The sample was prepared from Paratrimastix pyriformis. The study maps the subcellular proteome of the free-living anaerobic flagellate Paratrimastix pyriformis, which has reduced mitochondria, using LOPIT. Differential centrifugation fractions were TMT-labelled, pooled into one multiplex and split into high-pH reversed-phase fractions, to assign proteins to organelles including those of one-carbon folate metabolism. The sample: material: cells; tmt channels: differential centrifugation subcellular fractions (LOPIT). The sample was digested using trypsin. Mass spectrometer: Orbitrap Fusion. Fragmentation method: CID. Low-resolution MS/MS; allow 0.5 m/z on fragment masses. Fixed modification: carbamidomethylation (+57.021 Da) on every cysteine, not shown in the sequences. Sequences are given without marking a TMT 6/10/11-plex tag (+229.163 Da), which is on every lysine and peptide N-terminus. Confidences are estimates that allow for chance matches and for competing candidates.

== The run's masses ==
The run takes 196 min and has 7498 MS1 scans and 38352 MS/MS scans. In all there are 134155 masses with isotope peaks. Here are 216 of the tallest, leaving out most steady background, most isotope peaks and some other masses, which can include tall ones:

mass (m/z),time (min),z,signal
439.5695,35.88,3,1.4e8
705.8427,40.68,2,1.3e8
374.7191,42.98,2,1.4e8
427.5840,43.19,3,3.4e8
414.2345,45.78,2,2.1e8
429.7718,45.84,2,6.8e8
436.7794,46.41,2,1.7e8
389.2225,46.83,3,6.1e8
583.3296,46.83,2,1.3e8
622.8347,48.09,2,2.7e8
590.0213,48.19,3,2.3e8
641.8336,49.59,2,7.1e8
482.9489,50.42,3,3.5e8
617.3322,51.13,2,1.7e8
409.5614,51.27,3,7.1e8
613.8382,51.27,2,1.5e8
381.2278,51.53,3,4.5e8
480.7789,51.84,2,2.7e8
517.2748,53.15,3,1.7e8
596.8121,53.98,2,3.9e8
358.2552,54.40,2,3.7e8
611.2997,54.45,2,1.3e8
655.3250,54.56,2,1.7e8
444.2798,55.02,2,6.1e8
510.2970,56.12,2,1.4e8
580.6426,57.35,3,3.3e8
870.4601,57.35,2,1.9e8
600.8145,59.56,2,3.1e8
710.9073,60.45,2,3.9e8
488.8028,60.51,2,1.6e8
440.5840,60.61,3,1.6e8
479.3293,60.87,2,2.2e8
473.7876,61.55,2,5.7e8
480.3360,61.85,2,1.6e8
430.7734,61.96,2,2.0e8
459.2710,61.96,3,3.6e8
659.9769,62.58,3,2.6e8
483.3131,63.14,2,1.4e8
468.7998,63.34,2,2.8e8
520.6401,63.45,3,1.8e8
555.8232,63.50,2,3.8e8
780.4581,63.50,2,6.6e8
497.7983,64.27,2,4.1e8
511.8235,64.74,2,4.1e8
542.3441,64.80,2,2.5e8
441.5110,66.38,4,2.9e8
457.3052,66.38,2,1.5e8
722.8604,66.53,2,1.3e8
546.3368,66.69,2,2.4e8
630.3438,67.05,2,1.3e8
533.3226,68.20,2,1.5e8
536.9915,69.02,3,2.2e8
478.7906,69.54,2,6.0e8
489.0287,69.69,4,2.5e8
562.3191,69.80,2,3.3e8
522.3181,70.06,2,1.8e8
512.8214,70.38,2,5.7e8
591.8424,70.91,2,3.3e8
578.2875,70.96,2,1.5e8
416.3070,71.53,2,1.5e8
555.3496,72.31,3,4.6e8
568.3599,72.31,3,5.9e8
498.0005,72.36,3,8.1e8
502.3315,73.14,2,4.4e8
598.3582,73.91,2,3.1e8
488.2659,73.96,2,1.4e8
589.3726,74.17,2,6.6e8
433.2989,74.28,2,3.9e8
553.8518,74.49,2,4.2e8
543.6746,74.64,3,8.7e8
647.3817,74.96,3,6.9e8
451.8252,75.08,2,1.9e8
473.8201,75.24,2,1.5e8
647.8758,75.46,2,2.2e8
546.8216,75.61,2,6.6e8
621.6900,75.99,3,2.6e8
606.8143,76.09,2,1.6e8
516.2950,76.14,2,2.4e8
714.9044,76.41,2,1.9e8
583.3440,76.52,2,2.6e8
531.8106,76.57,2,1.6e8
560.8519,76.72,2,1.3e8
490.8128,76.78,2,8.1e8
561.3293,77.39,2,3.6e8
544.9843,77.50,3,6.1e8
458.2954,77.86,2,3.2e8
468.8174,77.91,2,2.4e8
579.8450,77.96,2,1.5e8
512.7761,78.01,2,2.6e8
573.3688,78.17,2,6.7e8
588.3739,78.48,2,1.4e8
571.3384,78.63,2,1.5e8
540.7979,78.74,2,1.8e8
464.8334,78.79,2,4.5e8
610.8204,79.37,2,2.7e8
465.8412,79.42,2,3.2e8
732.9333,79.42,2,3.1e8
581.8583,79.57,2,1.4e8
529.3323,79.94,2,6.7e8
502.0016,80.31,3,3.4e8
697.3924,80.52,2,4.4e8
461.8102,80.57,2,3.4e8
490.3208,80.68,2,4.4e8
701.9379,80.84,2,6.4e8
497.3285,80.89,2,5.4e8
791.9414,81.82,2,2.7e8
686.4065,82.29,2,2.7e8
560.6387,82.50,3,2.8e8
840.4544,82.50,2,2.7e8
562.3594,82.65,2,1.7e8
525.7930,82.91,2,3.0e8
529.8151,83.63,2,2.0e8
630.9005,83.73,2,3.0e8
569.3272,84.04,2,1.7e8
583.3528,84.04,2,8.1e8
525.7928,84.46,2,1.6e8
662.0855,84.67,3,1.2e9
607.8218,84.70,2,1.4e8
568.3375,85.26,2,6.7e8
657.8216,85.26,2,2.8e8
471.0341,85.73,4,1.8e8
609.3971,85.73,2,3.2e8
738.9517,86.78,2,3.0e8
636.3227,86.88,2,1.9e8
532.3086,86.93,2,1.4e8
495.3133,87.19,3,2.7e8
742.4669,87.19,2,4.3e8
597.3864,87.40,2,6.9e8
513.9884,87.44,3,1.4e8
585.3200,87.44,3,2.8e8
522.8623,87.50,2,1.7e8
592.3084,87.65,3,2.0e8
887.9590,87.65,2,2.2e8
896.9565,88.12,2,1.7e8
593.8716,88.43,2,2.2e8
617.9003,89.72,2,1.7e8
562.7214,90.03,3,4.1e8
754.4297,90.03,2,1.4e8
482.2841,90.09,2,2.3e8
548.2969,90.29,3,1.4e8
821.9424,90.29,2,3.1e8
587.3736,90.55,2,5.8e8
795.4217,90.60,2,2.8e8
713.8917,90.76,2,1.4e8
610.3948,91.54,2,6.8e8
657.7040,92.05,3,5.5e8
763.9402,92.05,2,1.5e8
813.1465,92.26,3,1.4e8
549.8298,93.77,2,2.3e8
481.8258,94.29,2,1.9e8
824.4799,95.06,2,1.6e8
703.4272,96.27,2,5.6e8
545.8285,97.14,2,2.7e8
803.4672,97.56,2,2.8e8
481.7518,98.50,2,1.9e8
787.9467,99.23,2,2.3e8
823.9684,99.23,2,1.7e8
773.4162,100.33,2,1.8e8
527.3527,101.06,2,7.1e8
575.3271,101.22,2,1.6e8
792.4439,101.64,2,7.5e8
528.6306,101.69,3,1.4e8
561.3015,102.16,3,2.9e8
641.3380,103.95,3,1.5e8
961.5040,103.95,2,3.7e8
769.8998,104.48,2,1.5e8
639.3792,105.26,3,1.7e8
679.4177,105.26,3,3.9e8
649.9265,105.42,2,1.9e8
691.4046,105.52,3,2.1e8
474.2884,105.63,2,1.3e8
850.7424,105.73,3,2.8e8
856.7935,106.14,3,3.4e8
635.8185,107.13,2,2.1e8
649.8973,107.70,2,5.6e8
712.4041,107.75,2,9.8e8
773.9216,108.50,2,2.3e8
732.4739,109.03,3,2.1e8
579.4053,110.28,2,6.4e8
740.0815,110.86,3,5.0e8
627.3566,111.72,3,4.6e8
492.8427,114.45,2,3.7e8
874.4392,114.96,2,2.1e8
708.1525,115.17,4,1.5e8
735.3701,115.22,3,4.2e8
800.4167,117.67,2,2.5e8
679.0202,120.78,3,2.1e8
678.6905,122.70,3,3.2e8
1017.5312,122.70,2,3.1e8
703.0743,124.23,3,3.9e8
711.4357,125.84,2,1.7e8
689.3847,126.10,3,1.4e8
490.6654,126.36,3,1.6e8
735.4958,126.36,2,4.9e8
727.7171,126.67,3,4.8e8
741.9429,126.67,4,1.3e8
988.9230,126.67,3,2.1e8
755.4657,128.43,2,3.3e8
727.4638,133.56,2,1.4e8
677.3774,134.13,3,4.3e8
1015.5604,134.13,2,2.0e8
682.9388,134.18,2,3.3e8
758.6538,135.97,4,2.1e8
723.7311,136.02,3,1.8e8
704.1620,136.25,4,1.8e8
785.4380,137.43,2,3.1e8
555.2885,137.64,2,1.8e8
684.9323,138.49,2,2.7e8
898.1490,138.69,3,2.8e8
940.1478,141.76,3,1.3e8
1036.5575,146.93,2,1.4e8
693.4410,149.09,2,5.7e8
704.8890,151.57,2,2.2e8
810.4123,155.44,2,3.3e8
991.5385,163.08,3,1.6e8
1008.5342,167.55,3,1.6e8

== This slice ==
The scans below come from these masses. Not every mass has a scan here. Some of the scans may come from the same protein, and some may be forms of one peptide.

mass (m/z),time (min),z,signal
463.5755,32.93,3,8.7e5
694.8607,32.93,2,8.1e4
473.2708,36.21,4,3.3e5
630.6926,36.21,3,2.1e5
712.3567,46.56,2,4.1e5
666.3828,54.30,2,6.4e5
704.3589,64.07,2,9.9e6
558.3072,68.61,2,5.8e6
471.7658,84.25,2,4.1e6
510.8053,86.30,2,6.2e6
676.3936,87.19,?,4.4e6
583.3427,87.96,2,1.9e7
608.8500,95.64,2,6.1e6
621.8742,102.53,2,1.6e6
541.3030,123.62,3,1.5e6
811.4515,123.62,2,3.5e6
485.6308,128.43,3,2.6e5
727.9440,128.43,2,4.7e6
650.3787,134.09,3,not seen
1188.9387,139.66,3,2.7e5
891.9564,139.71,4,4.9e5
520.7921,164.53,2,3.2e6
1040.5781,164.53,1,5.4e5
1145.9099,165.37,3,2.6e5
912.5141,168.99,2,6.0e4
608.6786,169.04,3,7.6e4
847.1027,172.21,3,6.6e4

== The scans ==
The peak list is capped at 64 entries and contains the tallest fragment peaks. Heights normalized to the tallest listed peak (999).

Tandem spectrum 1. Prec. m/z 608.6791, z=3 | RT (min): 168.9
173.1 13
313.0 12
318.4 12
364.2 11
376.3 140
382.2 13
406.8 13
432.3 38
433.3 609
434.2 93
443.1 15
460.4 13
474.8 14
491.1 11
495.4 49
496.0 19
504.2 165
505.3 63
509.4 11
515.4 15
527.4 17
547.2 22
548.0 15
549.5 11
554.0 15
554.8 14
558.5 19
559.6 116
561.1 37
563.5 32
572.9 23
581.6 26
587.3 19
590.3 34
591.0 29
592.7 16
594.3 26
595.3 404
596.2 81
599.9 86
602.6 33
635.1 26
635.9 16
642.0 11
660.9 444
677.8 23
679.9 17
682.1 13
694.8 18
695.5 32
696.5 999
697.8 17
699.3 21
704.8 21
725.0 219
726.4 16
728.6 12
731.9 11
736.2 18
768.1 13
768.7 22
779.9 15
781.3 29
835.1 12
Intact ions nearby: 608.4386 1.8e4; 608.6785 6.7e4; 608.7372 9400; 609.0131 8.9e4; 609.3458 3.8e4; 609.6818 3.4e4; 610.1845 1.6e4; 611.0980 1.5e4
Assigned peaks: 376.3 -> y1 +K; 433.3 -> y2 +G; 504.2 -> y3 +A; 635.1 -> y4 +M; 495.4 -> b7²⁺; 559.6 -> b8²⁺ +E; 595.3 -> b9²⁺ +A; 660.9 -> b10²⁺ +M; 696.5 -> b11²⁺ +A; 725.0 -> b12²⁺ +G; 547.2 -> a3; 505.3 -> y3 isotope
Peptide call: MTIGMLIEAMAGK (secure)
Protein: DNA-directed RNA polymerase (PAPYR_10498, A0ABQ8U5V8)

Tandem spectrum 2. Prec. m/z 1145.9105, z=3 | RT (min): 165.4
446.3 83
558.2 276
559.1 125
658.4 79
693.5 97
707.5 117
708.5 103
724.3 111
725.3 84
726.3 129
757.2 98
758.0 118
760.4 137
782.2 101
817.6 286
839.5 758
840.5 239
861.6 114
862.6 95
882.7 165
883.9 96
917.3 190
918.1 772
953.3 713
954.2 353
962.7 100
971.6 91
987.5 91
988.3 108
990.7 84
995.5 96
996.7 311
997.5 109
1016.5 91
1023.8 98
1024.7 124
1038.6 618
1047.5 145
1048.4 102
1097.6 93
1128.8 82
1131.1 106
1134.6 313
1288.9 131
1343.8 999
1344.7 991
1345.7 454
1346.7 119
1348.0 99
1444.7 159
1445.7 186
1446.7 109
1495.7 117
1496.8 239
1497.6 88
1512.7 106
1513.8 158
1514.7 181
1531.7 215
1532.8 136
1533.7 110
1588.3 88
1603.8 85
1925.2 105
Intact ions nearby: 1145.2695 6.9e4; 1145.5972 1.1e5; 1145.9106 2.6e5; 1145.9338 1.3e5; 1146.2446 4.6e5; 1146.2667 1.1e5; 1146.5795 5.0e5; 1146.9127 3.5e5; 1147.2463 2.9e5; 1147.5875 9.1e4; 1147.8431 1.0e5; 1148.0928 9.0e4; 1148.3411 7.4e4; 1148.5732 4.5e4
Assigned peaks: 446.3 -> y4; 724.3 -> y6 +MF; 971.6 -> y8 +SC; 1343.8 -> y11 +PFQ; 1444.7 -> y12 +T; 1531.7 -> y13 +S; 558.2 -> b4; 726.3 -> b6 +PA; 839.5 -> b7 +L; 817.6 -> b15²⁺; 953.3 -> b18²⁺ +EAA; 996.7 -> b19²⁺ +S; 1047.5 -> b20²⁺ +T; 1495.7 -> b27²⁺; 707.5 -> y6-NH3; 1513.8 -> y13-H2O; 1514.7 -> y13-NH3; 987.5 -> b19-H2O²⁺; 559.1 -> b4 isotope; 840.5 -> b7 isotope; 1344.7 -> y11 isotope; 1532.8 -> y13 isotope
Peptide call: AGEAPALPSPSLELAEAASTPFQSCMFLASR (probable)
Protein: Nucleolar RNA-associated family protein (PAPYR_12486, A0ABQ8U1U5)

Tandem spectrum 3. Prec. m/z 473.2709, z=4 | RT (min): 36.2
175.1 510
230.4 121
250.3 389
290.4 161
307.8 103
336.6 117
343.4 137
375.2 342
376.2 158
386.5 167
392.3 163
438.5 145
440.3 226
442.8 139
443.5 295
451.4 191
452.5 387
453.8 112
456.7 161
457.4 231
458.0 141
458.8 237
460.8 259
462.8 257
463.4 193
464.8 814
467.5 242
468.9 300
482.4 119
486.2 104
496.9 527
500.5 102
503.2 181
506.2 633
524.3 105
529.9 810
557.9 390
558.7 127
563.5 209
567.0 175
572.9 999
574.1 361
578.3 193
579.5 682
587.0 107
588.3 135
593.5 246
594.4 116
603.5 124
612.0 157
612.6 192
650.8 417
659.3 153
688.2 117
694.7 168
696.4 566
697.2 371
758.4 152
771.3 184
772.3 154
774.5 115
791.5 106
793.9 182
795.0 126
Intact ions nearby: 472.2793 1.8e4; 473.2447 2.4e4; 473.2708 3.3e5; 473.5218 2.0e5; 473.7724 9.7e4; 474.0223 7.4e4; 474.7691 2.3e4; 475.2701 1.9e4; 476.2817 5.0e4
Assigned peaks: 175.1 -> y1 +R; 375.2 -> y3 +AE; 503.2 -> y4 +Q; 574.1 -> y5 +A; 688.2 -> y6 +N; 612.6 -> y11²⁺; 696.4 -> y13²⁺ +PA; 464.8 -> y13³⁺; 774.5 -> y14²⁺ +R; 250.3 -> b2²⁺ +IR; 460.8 -> b6²⁺; 694.7 -> b11²⁺; 758.4 -> b12²⁺ +Q; 506.2 -> b12³⁺; 793.9 -> b13²⁺ +A; 529.9 -> b13³⁺; 572.9 -> b14³⁺ +E; 482.4 -> b2-NH3; 468.9 -> precursor-H2O⁴⁺
Peptide call: IRPAPRPNANAQAER (secure)
Protein: Nucleolar RNA-associated family protein (PAPYR_12486, A0ABQ8U1U5)

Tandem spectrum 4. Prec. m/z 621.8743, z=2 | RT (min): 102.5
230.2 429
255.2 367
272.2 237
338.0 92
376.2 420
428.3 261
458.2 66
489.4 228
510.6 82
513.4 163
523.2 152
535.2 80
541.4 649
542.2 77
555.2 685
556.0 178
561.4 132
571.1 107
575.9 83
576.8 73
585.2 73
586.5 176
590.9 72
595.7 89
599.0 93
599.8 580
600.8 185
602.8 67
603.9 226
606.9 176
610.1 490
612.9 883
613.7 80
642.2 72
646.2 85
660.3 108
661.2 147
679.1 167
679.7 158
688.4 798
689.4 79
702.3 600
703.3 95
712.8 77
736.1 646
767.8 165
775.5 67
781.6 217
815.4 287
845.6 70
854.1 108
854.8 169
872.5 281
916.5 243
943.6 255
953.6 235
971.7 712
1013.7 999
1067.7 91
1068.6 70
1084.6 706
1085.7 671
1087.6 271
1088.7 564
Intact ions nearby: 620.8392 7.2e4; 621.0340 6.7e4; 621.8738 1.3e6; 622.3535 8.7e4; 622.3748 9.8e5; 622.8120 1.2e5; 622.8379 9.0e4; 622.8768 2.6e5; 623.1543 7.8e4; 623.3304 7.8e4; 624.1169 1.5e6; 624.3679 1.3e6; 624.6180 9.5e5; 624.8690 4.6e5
Assigned peaks: 272.2 -> y2 +PR; 458.2 -> y4 +SV; 555.2 -> y5 +P; 702.3 -> y6 +F; 815.4 -> y7 +L; 916.5 -> y8 +T; 428.3 -> b2 +PT; 541.4 -> b3 +L; 688.4 -> b4 +F; 872.5 -> b6 +PS; 971.7 -> b7 +V; 255.2 -> y2-NH3; 953.6 -> b7-H2O; 513.4 -> a3; 943.6 -> a7; 612.9 -> precursor-H2O²⁺; 542.2 -> b3 isotope; 689.4 -> b4 isotope; 703.3 -> y6 isotope
Peptide call: PTLFPSVPR (secure)
Protein: Long chain acyl-CoA synthetase 7 (PAPYR_4319, A0ABQ8UPX8)

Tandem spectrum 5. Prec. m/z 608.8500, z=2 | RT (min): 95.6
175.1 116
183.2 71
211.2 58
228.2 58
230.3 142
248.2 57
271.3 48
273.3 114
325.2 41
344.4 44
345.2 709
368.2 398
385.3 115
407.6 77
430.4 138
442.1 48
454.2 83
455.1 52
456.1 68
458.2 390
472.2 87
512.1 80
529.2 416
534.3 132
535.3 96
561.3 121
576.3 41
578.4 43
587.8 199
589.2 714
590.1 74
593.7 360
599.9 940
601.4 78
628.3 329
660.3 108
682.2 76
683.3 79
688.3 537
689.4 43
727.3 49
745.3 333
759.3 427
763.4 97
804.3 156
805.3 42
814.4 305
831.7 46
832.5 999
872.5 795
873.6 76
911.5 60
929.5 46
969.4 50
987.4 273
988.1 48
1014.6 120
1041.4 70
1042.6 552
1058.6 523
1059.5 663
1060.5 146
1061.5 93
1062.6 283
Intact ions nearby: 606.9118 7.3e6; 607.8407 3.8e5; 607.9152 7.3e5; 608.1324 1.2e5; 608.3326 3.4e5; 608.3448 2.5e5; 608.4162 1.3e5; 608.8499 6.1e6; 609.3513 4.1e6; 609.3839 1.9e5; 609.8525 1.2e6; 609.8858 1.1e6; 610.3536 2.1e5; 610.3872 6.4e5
Assigned peaks: 175.1 -> y1 +R; 385.3 -> y3 +PL; 472.2 -> y4 +S; 529.2 -> y5 +G; 628.3 -> y6 +V; 759.3 -> y7 +M; 872.5 -> y8 +L; 345.2 -> b1 +D; 458.2 -> b2 +L; 589.2 -> b3 +M; 688.3 -> b4 +V; 745.3 -> b5 +G; 832.5 -> b6 +S; 929.5 -> b7 +P; 1042.6 -> b8 +L; 454.2 -> y4-H2O; 512.1 -> y5-NH3; 727.3 -> b5-H2O; 911.5 -> b7-H2O; 561.3 -> a3; 660.3 -> a4; 599.9 -> precursor-H2O²⁺; 590.1 -> b3 isotope; 689.4 -> b4 isotope; 873.6 -> y8 isotope
Peptide call: DLMVGSPLR (secure)
Protein: Transmembrane protein (PAPYR_2626, A0ABQ8US48)

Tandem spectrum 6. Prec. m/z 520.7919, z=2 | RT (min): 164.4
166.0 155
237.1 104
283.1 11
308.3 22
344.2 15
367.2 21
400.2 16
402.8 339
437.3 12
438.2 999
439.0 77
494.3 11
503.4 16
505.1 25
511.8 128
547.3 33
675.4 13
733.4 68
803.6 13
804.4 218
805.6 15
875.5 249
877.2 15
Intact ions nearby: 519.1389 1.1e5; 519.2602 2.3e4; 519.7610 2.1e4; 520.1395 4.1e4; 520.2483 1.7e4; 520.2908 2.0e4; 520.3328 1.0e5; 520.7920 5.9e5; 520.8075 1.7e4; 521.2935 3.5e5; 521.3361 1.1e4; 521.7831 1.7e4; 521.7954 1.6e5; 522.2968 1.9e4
Assigned peaks: 166.0 -> y1 +F; 237.1 -> y2 +A; 308.3 -> y3 +A; 400.2 -> b2 +AV; 547.3 -> b3 +F; 733.4 -> b4 +W; 804.4 -> b5 +A; 875.5 -> b6 +A; 511.8 -> precursor-H2O²⁺; 805.6 -> b5 isotope
Peptide call: AVFWAAF (secure)
Protein: Long chain acyl-CoA synthetase 7 (PAPYR_4319, A0ABQ8UPX8)

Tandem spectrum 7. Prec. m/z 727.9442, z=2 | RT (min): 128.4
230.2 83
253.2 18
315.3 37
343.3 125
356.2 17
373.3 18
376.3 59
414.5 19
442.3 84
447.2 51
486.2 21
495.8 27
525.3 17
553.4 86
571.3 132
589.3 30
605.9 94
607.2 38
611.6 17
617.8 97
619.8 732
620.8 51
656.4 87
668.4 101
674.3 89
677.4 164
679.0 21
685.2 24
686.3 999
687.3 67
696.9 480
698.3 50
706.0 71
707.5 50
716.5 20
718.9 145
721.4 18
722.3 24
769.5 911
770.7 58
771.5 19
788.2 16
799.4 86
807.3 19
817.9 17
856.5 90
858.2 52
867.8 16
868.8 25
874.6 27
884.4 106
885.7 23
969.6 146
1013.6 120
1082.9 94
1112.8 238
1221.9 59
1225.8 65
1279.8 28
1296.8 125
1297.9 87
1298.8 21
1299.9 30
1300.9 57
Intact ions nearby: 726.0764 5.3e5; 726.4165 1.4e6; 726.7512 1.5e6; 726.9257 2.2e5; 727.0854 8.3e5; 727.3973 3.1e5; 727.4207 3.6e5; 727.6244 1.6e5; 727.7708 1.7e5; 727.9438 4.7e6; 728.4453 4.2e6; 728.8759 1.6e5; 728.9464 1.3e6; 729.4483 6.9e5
Assigned peaks: 486.2 -> y4; 656.4 -> y6 +GL; 769.5 -> y7 +I; 884.4 -> y8 +D; 1013.6 -> y9 +E; 1112.8 -> y10 +V; 343.3 -> b1 +L; 442.3 -> b2 +V; 571.3 -> b3 +E; 686.3 -> b4 +D; 799.4 -> b5 +I; 856.5 -> b6 +G; 969.6 -> b7 +L; 619.8 -> b9²⁺ +LR; 356.2 -> y3-NH3; 376.3 -> y7-H2O²⁺; 553.4 -> b3-H2O; 668.4 -> b4-H2O; 315.3 -> a1; 718.9 -> precursor-H2O²⁺; 687.3 -> b4 isotope
Peptide call: LVEDIGLLRPT (secure)
Protein: Long chain acyl-CoA synthetase 7 (PAPYR_4319, A0ABQ8UPX8)

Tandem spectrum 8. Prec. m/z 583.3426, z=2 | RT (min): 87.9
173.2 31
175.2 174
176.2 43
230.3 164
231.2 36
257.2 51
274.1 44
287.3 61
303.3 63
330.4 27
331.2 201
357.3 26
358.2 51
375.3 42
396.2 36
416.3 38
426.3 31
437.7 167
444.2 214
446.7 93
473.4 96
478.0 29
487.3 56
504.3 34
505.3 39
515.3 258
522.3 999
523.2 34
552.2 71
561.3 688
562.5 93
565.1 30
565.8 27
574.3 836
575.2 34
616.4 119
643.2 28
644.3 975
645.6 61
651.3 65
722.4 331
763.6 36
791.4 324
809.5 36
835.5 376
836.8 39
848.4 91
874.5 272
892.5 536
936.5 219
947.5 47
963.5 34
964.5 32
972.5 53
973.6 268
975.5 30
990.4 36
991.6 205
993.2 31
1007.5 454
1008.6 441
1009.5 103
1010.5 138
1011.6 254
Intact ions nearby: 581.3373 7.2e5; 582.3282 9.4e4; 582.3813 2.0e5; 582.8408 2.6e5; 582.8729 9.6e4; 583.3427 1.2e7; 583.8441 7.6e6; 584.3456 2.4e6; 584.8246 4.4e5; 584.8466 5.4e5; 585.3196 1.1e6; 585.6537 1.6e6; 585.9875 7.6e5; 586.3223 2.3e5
Assigned peaks: 175.2 -> y1 +R; 274.1 -> y2 +V; 375.3 -> y3 +T; 522.3 -> y4 +F; 651.3 -> y5 +E; 722.4 -> y6 +A; 835.5 -> y7 +I; 331.2 -> b1 +T; 444.2 -> b2 +I; 515.3 -> b3 +A; 644.3 -> b4 +E; 791.4 -> b5 +F; 892.5 -> b6 +T; 991.6 -> b7 +V; 257.2 -> y2-NH3; 357.3 -> y3-H2O; 358.2 -> y3-NH3; 504.3 -> y4-H2O; 505.3 -> y4-NH3; 426.3 -> b2-H2O; 874.5 -> b6-H2O; 973.6 -> b7-H2O; 303.3 -> a1; 416.3 -> a2; 487.3 -> a3; 616.4 -> a4; 574.3 -> precursor-H2O²⁺; 523.2 -> y4 isotope
Peptide call: TIAEFTVR (secure)
Protein: Transmembrane protein (PAPYR_2626, A0ABQ8US48)

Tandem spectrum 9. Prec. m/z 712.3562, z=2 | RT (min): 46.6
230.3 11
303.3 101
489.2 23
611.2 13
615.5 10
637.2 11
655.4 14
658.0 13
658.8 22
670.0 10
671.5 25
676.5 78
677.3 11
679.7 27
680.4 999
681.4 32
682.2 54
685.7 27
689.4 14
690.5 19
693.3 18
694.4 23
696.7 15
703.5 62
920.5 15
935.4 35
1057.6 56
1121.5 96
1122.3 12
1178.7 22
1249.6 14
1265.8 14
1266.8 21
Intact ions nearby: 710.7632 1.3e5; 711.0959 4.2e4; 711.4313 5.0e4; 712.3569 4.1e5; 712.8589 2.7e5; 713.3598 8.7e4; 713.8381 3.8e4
Assigned peaks: 489.2 -> y5; 935.4 -> b6; 1121.5 -> b8 +AD; 1178.7 -> b9 +G; 1249.6 -> b10 +A; 676.5 -> b4-NH3; 303.3 -> a1 or y3; 703.5 -> precursor-H2O²⁺
Peptide call: TM(+15.99)SQLEADGAR (secure)
Protein: Long chain acyl-CoA synthetase 7 (PAPYR_4319, A0ABQ8UPX8)

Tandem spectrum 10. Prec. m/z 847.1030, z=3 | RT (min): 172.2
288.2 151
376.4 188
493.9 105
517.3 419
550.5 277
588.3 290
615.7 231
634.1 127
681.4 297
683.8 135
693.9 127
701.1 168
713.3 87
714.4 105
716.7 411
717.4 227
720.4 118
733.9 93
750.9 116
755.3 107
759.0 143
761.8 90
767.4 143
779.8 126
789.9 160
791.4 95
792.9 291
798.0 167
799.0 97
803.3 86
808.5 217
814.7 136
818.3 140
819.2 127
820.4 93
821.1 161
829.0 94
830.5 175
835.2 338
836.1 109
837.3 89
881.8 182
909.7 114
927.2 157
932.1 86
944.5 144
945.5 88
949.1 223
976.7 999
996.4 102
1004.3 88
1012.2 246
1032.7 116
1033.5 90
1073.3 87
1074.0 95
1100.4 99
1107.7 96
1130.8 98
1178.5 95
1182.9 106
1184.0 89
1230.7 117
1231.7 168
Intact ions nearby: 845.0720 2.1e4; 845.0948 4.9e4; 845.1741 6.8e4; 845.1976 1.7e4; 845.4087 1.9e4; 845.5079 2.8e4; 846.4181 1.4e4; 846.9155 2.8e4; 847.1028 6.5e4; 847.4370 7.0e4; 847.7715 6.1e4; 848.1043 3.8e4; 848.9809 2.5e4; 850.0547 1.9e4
Assigned peaks: 288.2 -> y2 +LR; 517.3 -> y4 +ND; 588.3 -> y5 +A; 944.5 -> y8 +DQL; 1107.7 -> y9 +Y; 1178.5 -> y10 +A; 717.4 -> b5; 1230.7 -> b10; 681.4 -> b11²⁺ +M; 716.7 -> b12²⁺ +A; 976.7 -> b16²⁺; 1012.2 -> b17²⁺ +A; 945.5 -> y8 isotope
Peptide call: AAPFTTPALMMAYDQLANDLR (secure)
Protein: Nucleolar RNA-associated family protein (PAPYR_12486, A0ABQ8U1U5)

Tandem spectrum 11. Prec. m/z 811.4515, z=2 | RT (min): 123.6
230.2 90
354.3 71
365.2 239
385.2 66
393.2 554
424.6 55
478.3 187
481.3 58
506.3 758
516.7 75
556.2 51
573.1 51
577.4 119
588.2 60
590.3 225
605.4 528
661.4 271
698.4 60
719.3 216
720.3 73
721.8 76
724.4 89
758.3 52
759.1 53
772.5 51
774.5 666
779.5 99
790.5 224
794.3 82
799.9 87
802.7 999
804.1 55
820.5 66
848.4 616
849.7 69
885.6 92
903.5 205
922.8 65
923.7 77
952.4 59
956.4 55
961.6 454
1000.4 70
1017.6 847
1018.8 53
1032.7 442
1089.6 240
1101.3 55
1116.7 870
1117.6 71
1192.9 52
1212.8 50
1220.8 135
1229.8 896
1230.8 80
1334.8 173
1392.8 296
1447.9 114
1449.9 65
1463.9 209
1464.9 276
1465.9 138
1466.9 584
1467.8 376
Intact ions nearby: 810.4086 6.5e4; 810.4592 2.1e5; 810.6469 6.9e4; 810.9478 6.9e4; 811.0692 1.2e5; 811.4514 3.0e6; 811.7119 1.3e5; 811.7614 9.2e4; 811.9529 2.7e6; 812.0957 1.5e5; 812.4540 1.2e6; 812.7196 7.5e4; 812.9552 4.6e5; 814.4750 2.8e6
Assigned peaks: 590.3 -> y5; 661.4 -> y6 +A; 774.5 -> y7 +L; 903.5 -> y8 +E; 1017.6 -> y9 +N; 1116.7 -> y10 +V; 1229.8 -> y11 +L; 393.2 -> b1 +Y; 506.3 -> b2 +L; 605.4 -> b3 +V; 719.3 -> b4 +N; 848.4 -> b5 +E; 961.6 -> b6 +L; 1032.7 -> b7 +A; 1089.6 -> b8 +G; 1220.8 -> b9 +M; 1334.8 -> b10 +N; 1447.9 -> b11 +I; 385.2 -> y3-NH3; 365.2 -> a1; 478.3 -> a2; 577.4 -> a3; 820.5 -> a5; 802.7 -> precursor-H2O²⁺; 720.3 -> b4 isotope; 1117.6 -> y10 isotope; 1230.8 -> y11 isotope
Peptide call: YLVNELAGMNIR (secure)
Protein: DNA-directed RNA polymerase (PAPYR_10498, A0ABQ8U5V8)

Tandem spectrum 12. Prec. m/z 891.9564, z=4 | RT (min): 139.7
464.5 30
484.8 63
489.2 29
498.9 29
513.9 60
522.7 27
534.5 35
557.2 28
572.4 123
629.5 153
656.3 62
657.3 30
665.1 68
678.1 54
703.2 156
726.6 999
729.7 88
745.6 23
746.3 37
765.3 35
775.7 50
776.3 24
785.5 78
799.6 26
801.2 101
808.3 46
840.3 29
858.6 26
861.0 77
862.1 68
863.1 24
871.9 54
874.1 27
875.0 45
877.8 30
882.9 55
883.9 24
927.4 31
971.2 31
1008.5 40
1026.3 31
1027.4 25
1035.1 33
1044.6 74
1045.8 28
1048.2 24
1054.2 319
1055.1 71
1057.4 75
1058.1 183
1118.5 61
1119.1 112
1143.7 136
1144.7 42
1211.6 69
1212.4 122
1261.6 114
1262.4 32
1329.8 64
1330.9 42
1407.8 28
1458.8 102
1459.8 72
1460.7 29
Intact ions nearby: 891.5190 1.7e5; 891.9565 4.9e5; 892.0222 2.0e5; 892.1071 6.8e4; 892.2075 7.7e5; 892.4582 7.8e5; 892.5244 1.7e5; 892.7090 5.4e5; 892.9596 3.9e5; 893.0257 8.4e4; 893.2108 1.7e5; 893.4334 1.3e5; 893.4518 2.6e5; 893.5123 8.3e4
Assigned peaks: 629.5 -> y12²⁺; 726.6 -> y14²⁺ +PP; 861.0 -> y17²⁺ +GLV; 1054.2 -> y20²⁺ +PEC; 703.2 -> y20³⁺; 1118.5 -> y21²⁺ +E; 1211.6 -> y22²⁺ +W; 1261.6 -> y23²⁺ +V; 858.6 -> b6; 1044.6 -> b8 +SV; 1143.7 -> b9 +V; 572.4 -> b9²⁺; 1329.8 -> b10 +W; 1458.8 -> b11 +E; 1045.8 -> b8 isotope; 1144.7 -> b9 isotope; 1330.9 -> b10 isotope; 1459.8 -> b11 isotope
Peptide call: DGTILESVVWEPECGLVPPPPPSHPADGNLR (probable)
Protein: Nucleolar RNA-associated family protein (PAPYR_12486, A0ABQ8U1U5)

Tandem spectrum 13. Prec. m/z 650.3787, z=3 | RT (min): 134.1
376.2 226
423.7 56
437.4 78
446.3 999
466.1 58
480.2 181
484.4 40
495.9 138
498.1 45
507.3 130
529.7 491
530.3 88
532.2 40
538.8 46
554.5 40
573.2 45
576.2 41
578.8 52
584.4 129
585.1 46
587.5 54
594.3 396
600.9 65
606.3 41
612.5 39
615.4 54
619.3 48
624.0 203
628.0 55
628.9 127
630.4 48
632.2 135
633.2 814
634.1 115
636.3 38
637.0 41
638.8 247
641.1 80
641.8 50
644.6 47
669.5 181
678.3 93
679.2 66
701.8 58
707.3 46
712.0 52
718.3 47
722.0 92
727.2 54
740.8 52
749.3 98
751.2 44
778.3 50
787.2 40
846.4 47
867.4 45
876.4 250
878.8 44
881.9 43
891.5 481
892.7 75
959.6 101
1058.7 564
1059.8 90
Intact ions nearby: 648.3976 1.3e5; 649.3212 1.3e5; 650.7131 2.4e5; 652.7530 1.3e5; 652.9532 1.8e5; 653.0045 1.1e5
Assigned peaks: 376.2 -> y1 +K; 507.3 -> y2 +M; 594.3 -> y3 +S; 707.3 -> y4 +I; 891.5 -> y6 +PS; 446.3 -> y6²⁺; 495.9 -> y7²⁺ +V; 600.9 -> y9²⁺ +PL; 749.3 -> b5; 846.4 -> b6 +P; 959.6 -> b7 +L; 480.2 -> b7²⁺; 1058.7 -> b8 +V; 529.7 -> b8²⁺; 678.3 -> b11²⁺ +PSI; 722.0 -> b12²⁺ +S; 669.5 -> b11-H2O²⁺; 892.7 -> y6 isotope; 1059.8 -> b8 isotope
Peptide call: YGAIDPLVPSISMK (secure)
Protein: Uncharacterized protein (PAPYR_13457, A0ABQ8U523)

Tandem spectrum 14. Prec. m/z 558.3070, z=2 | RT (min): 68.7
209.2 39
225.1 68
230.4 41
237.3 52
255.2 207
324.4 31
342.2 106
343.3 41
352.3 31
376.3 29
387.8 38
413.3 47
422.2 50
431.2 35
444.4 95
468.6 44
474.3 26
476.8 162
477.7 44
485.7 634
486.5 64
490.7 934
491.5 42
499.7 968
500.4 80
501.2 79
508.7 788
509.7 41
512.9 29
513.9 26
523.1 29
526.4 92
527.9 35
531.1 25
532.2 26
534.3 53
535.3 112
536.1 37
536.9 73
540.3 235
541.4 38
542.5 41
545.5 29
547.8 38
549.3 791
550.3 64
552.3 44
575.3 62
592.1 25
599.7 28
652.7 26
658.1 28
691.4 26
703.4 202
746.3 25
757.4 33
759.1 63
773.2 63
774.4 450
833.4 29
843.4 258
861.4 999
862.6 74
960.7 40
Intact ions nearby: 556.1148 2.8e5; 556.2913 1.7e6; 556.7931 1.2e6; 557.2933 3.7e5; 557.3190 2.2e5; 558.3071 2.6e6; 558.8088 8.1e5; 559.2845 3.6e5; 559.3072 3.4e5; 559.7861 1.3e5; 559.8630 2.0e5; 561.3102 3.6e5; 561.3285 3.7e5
Assigned peaks: 255.2 -> y2 +HV; 342.2 -> y3 +S; 343.3 -> b1 +L; 444.4 -> b2 +T; 575.3 -> b3 +M; 703.4 -> b4 +Q; 774.4 -> b5 +A; 861.4 -> b6 +S; 499.7 -> b7²⁺ +H; 523.1 -> y5-H2O; 757.4 -> b5-NH3; 843.4 -> b6-H2O; 549.3 -> precursor-H2O²⁺; 862.6 -> b6 isotope
Peptide call: LTMQASHV (secure)
Protein: DNA-directed RNA polymerase (PAPYR_10498, A0ABQ8U5V8)

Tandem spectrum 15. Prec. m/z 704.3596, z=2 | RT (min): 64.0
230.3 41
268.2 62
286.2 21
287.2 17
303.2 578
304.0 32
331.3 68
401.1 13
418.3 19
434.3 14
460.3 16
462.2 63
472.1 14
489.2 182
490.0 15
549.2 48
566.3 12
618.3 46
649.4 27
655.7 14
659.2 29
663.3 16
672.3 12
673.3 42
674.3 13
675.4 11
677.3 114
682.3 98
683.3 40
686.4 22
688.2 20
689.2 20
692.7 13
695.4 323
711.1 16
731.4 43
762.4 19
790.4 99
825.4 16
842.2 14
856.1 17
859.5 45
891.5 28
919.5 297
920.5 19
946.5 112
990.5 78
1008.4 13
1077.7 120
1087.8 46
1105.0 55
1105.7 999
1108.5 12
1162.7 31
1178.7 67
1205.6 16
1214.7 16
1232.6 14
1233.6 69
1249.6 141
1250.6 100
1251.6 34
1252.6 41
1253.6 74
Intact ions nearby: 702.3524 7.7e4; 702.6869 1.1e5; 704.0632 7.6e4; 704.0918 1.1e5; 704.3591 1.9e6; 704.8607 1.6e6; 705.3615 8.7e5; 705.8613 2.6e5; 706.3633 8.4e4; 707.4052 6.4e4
Relative to scan 9, the neutral mass is about 15.99 Da lighter. Recurring here: scan 9's y5. Moved by the same mass: scan 9's b6 to 919.5, b8 to 1105.7, b9 to 1162.7, b10 to 1233.6.
Assigned peaks: 489.2 -> y5; 618.3 -> y6 +E; 731.4 -> y7 +L; 859.5 -> y8 +Q; 946.5 -> y9 +S; 331.3 -> b1 +T; 462.2 -> b2 +M; 549.2 -> b3 +S; 677.3 -> b4 +Q; 790.4 -> b5 +L; 919.5 -> b6 +E; 990.5 -> b7 +A; 1105.7 -> b8 +D; 1162.7 -> b9 +G; 1233.6 -> b10 +A; 286.2 -> y3-NH3; 649.4 -> a4; 891.5 -> a6; 303.2 -> y3 or a1; 1077.7 -> y10 or a8; 695.4 -> precursor-H2O²⁺; 490.0 -> y5 isotope; 920.5 -> b6 isotope
Peptide call: TMSQLEADGAR (secure)
Protein: Long chain acyl-CoA synthetase 7 (PAPYR_4319, A0ABQ8UPX8)

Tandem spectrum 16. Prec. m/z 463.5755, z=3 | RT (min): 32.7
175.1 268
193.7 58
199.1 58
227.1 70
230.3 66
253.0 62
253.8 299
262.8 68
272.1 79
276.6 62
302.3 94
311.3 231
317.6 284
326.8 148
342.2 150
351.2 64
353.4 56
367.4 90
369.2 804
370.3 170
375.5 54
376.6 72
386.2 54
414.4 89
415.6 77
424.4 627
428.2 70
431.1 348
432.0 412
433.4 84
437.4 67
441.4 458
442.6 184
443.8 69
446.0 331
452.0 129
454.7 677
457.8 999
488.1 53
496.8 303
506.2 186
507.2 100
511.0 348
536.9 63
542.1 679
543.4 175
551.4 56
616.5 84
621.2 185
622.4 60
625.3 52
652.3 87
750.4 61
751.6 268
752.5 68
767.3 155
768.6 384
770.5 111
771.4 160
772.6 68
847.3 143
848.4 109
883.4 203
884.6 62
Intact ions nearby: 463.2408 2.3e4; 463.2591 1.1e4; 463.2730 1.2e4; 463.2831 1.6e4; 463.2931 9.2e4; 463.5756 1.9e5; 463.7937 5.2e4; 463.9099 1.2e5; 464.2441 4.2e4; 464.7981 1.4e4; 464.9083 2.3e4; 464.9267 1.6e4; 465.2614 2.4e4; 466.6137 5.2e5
Assigned peaks: 175.1 -> y1 +R; 272.1 -> y2 +P; 369.2 -> y3 +P; 506.2 -> y4 +H; 253.8 -> y4²⁺; 621.2 -> y5 +D; 311.3 -> y5²⁺; 847.3 -> y7 +PE; 424.4 -> y7²⁺; 536.9 -> y9²⁺ +PQ; 542.1 -> b3 +SPQ; 768.6 -> b5 +PE; 883.4 -> b6 +D; 511.0 -> b7²⁺ +H; 351.2 -> y3-H2O; 302.3 -> y5-H2O²⁺; 622.4 -> b4-NH3; 433.4 -> b6-H2O²⁺; 386.2 -> a2; 457.8 -> precursor-H2O³⁺; 370.3 -> y3 isotope; 884.6 -> b6 isotope
Peptide call: SPQPEDHPPR (secure)
Protein: Long chain acyl-CoA synthetase 7 (PAPYR_4319, A0ABQ8UPX8)

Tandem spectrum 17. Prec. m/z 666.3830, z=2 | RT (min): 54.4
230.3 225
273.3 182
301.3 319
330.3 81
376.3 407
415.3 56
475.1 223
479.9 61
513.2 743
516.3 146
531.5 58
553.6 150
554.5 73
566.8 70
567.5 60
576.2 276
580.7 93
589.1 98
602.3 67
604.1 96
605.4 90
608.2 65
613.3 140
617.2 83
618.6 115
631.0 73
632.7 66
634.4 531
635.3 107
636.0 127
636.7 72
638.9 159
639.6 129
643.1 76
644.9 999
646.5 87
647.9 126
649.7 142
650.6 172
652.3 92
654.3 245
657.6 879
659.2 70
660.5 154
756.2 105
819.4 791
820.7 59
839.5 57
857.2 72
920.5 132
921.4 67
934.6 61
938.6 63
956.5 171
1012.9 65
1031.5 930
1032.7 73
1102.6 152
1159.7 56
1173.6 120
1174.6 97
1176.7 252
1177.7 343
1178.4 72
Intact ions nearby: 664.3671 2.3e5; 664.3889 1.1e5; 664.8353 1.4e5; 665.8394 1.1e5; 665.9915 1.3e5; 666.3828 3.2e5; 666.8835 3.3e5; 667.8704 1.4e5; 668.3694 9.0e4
Assigned peaks: 376.3 -> y1 +K; 475.1 -> y2 +V; 576.2 -> y3 +T; 819.4 -> y5 +NE; 934.6 -> y6 +D; 1031.5 -> y7 +P; 516.3 -> y7²⁺; 301.3 -> b1 +A; 513.2 -> b3 +PD; 756.2 -> b5 +NE; 857.2 -> b6 +T; 956.5 -> b7 +V; 839.5 -> b6-H2O; 273.3 -> a1; 657.6 -> precursor-H2O²⁺; 1032.7 -> y7 isotope
Peptide call: APDNETVK (secure)
Protein: Nucleolar RNA-associated family protein (PAPYR_12486, A0ABQ8U1U5)

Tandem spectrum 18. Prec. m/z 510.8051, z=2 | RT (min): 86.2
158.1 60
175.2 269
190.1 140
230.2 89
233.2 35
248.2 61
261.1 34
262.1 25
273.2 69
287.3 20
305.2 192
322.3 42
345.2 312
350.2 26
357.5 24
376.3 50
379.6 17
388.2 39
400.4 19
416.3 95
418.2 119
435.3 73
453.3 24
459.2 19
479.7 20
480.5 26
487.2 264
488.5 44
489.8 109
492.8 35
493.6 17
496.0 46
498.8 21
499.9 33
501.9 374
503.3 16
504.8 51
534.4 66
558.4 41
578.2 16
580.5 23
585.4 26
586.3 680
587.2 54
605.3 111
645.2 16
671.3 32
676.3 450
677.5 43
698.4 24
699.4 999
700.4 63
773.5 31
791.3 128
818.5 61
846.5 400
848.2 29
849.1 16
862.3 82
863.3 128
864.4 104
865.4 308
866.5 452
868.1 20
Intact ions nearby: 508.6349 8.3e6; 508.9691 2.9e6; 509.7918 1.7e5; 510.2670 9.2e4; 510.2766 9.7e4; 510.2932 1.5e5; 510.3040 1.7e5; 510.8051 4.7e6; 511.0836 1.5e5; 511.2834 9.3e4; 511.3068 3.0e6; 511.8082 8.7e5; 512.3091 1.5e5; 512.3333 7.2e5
Assigned peaks: 175.2 -> y1 +R; 322.3 -> y2 +F; 435.3 -> y3 +L; 534.4 -> y4 +V; 605.3 -> y5 +A; 676.3 -> y6 +A; 345.2 -> b1 +D; 416.3 -> b2 +A; 487.2 -> b3 +A; 586.3 -> b4 +V; 699.4 -> b5 +L; 846.5 -> b6 +F; 158.1 -> y1-NH3; 305.2 -> y2-NH3; 418.2 -> y3-NH3; 388.2 -> a2; 558.4 -> a4; 818.5 -> a6; 501.9 -> precursor-H2O²⁺; 587.2 -> b4 isotope; 677.5 -> y6 isotope; 700.4 -> b5 isotope
Peptide call: DAAVLFR (secure)
Protein: Nucleolar RNA-associated family protein (PAPYR_12486, A0ABQ8U1U5)

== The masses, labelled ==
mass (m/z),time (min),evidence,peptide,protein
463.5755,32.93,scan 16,SPQPEDHPPR,Long chain acyl-CoA synthetase 7 (A0ABQ8UPX8)
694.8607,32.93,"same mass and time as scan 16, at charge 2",SPQPEDHPPR,Long chain acyl-CoA synthetase 7 (A0ABQ8UPX8)
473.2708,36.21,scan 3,IRPAPRPNANAQAER,Nucleolar RNA-associated family protein (A0ABQ8U1U5)
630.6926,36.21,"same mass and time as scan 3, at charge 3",IRPAPRPNANAQAER,Nucleolar RNA-associated family protein (A0ABQ8U1U5)
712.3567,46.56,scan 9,TM(+15.99)SQLEADGAR,Long chain acyl-CoA synthetase 7 (A0ABQ8UPX8)
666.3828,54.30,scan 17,APDNETVK,Nucleolar RNA-associated family protein (A0ABQ8U1U5)
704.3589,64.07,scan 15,TMSQLEADGAR,Long chain acyl-CoA synthetase 7 (A0ABQ8UPX8)
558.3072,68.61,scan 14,LTMQASHV,DNA-directed RNA polymerase (A0ABQ8U5V8)
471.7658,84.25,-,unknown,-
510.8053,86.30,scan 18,DAAVLFR,Nucleolar RNA-associated family protein (A0ABQ8U1U5)
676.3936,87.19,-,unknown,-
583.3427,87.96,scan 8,TIAEFTVR,Transmembrane protein (A0ABQ8US48)
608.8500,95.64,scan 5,DLMVGSPLR,Transmembrane protein (A0ABQ8US48)
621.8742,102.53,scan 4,PTLFPSVPR,Long chain acyl-CoA synthetase 7 (A0ABQ8UPX8)
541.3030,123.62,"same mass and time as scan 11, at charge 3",YLVNELAGMNIR,DNA-directed RNA polymerase (A0ABQ8U5V8)
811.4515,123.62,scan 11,YLVNELAGMNIR,DNA-directed RNA polymerase (A0ABQ8U5V8)
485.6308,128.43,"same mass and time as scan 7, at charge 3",LVEDIGLLRPT,Long chain acyl-CoA synthetase 7 (A0ABQ8UPX8)
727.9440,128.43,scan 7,LVEDIGLLRPT,Long chain acyl-CoA synthetase 7 (A0ABQ8UPX8)
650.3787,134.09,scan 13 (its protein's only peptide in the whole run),YGAIDPLVPSISMK,Uncharacterized protein (A0ABQ8U523) (rests on one peptide)
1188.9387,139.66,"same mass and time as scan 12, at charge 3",DGTILESVVWEPECGLVPPPPPSHPADGNLR,Nucleolar RNA-associated family protein (A0ABQ8U1U5)
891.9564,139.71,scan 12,DGTILESVVWEPECGLVPPPPPSHPADGNLR,Nucleolar RNA-associated family protein (A0ABQ8U1U5)
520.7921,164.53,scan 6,AVFWAAF,Long chain acyl-CoA synthetase 7 (A0ABQ8UPX8)
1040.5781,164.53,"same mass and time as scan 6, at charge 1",AVFWAAF,Long chain acyl-CoA synthetase 7 (A0ABQ8UPX8)
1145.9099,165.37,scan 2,AGEAPALPSPSLELAEAASTPFQSCMFLASR,Nucleolar RNA-associated family protein (A0ABQ8U1U5)
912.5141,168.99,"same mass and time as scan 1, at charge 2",MTIGMLIEAMAGK,DNA-directed RNA polymerase (A0ABQ8U5V8)
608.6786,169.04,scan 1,MTIGMLIEAMAGK,DNA-directed RNA polymerase (A0ABQ8U5V8)
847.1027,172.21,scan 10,AAPFTTPALMMAYDQLANDLR,Nucleolar RNA-associated family protein (A0ABQ8U1U5)

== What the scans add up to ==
- Scans 1, 11 and 14: 3 peptides of DNA-directed RNA polymerase (PAPYR_10498, A0ABQ8U5V8). These scans cover residues 512-524 and 717-736 of its 736 residues.
- Scans 2, 3, 10, 12, 17 and 18: 6 peptides of Nucleolar RNA-associated family protein (PAPYR_12486, A0ABQ8U1U5). These scans cover residues 17-24, 270-276, 526-540, 775-805, 871-891 and 1206-1236 of its 1499 residues.
- Scans 4, 6, 7, 9, 15 and 16: 5 peptides of Long chain acyl-CoA synthetase 7 (PAPYR_4319, A0ABQ8UPX8). These scans cover residues 240-260, 386-403 and 425-431 of its 619 residues.
- Scans 5 and 8: 2 peptides of Transmembrane protein (PAPYR_2626, A0ABQ8US48). These scans cover residues 31-39 and 287-294 of its 374 residues.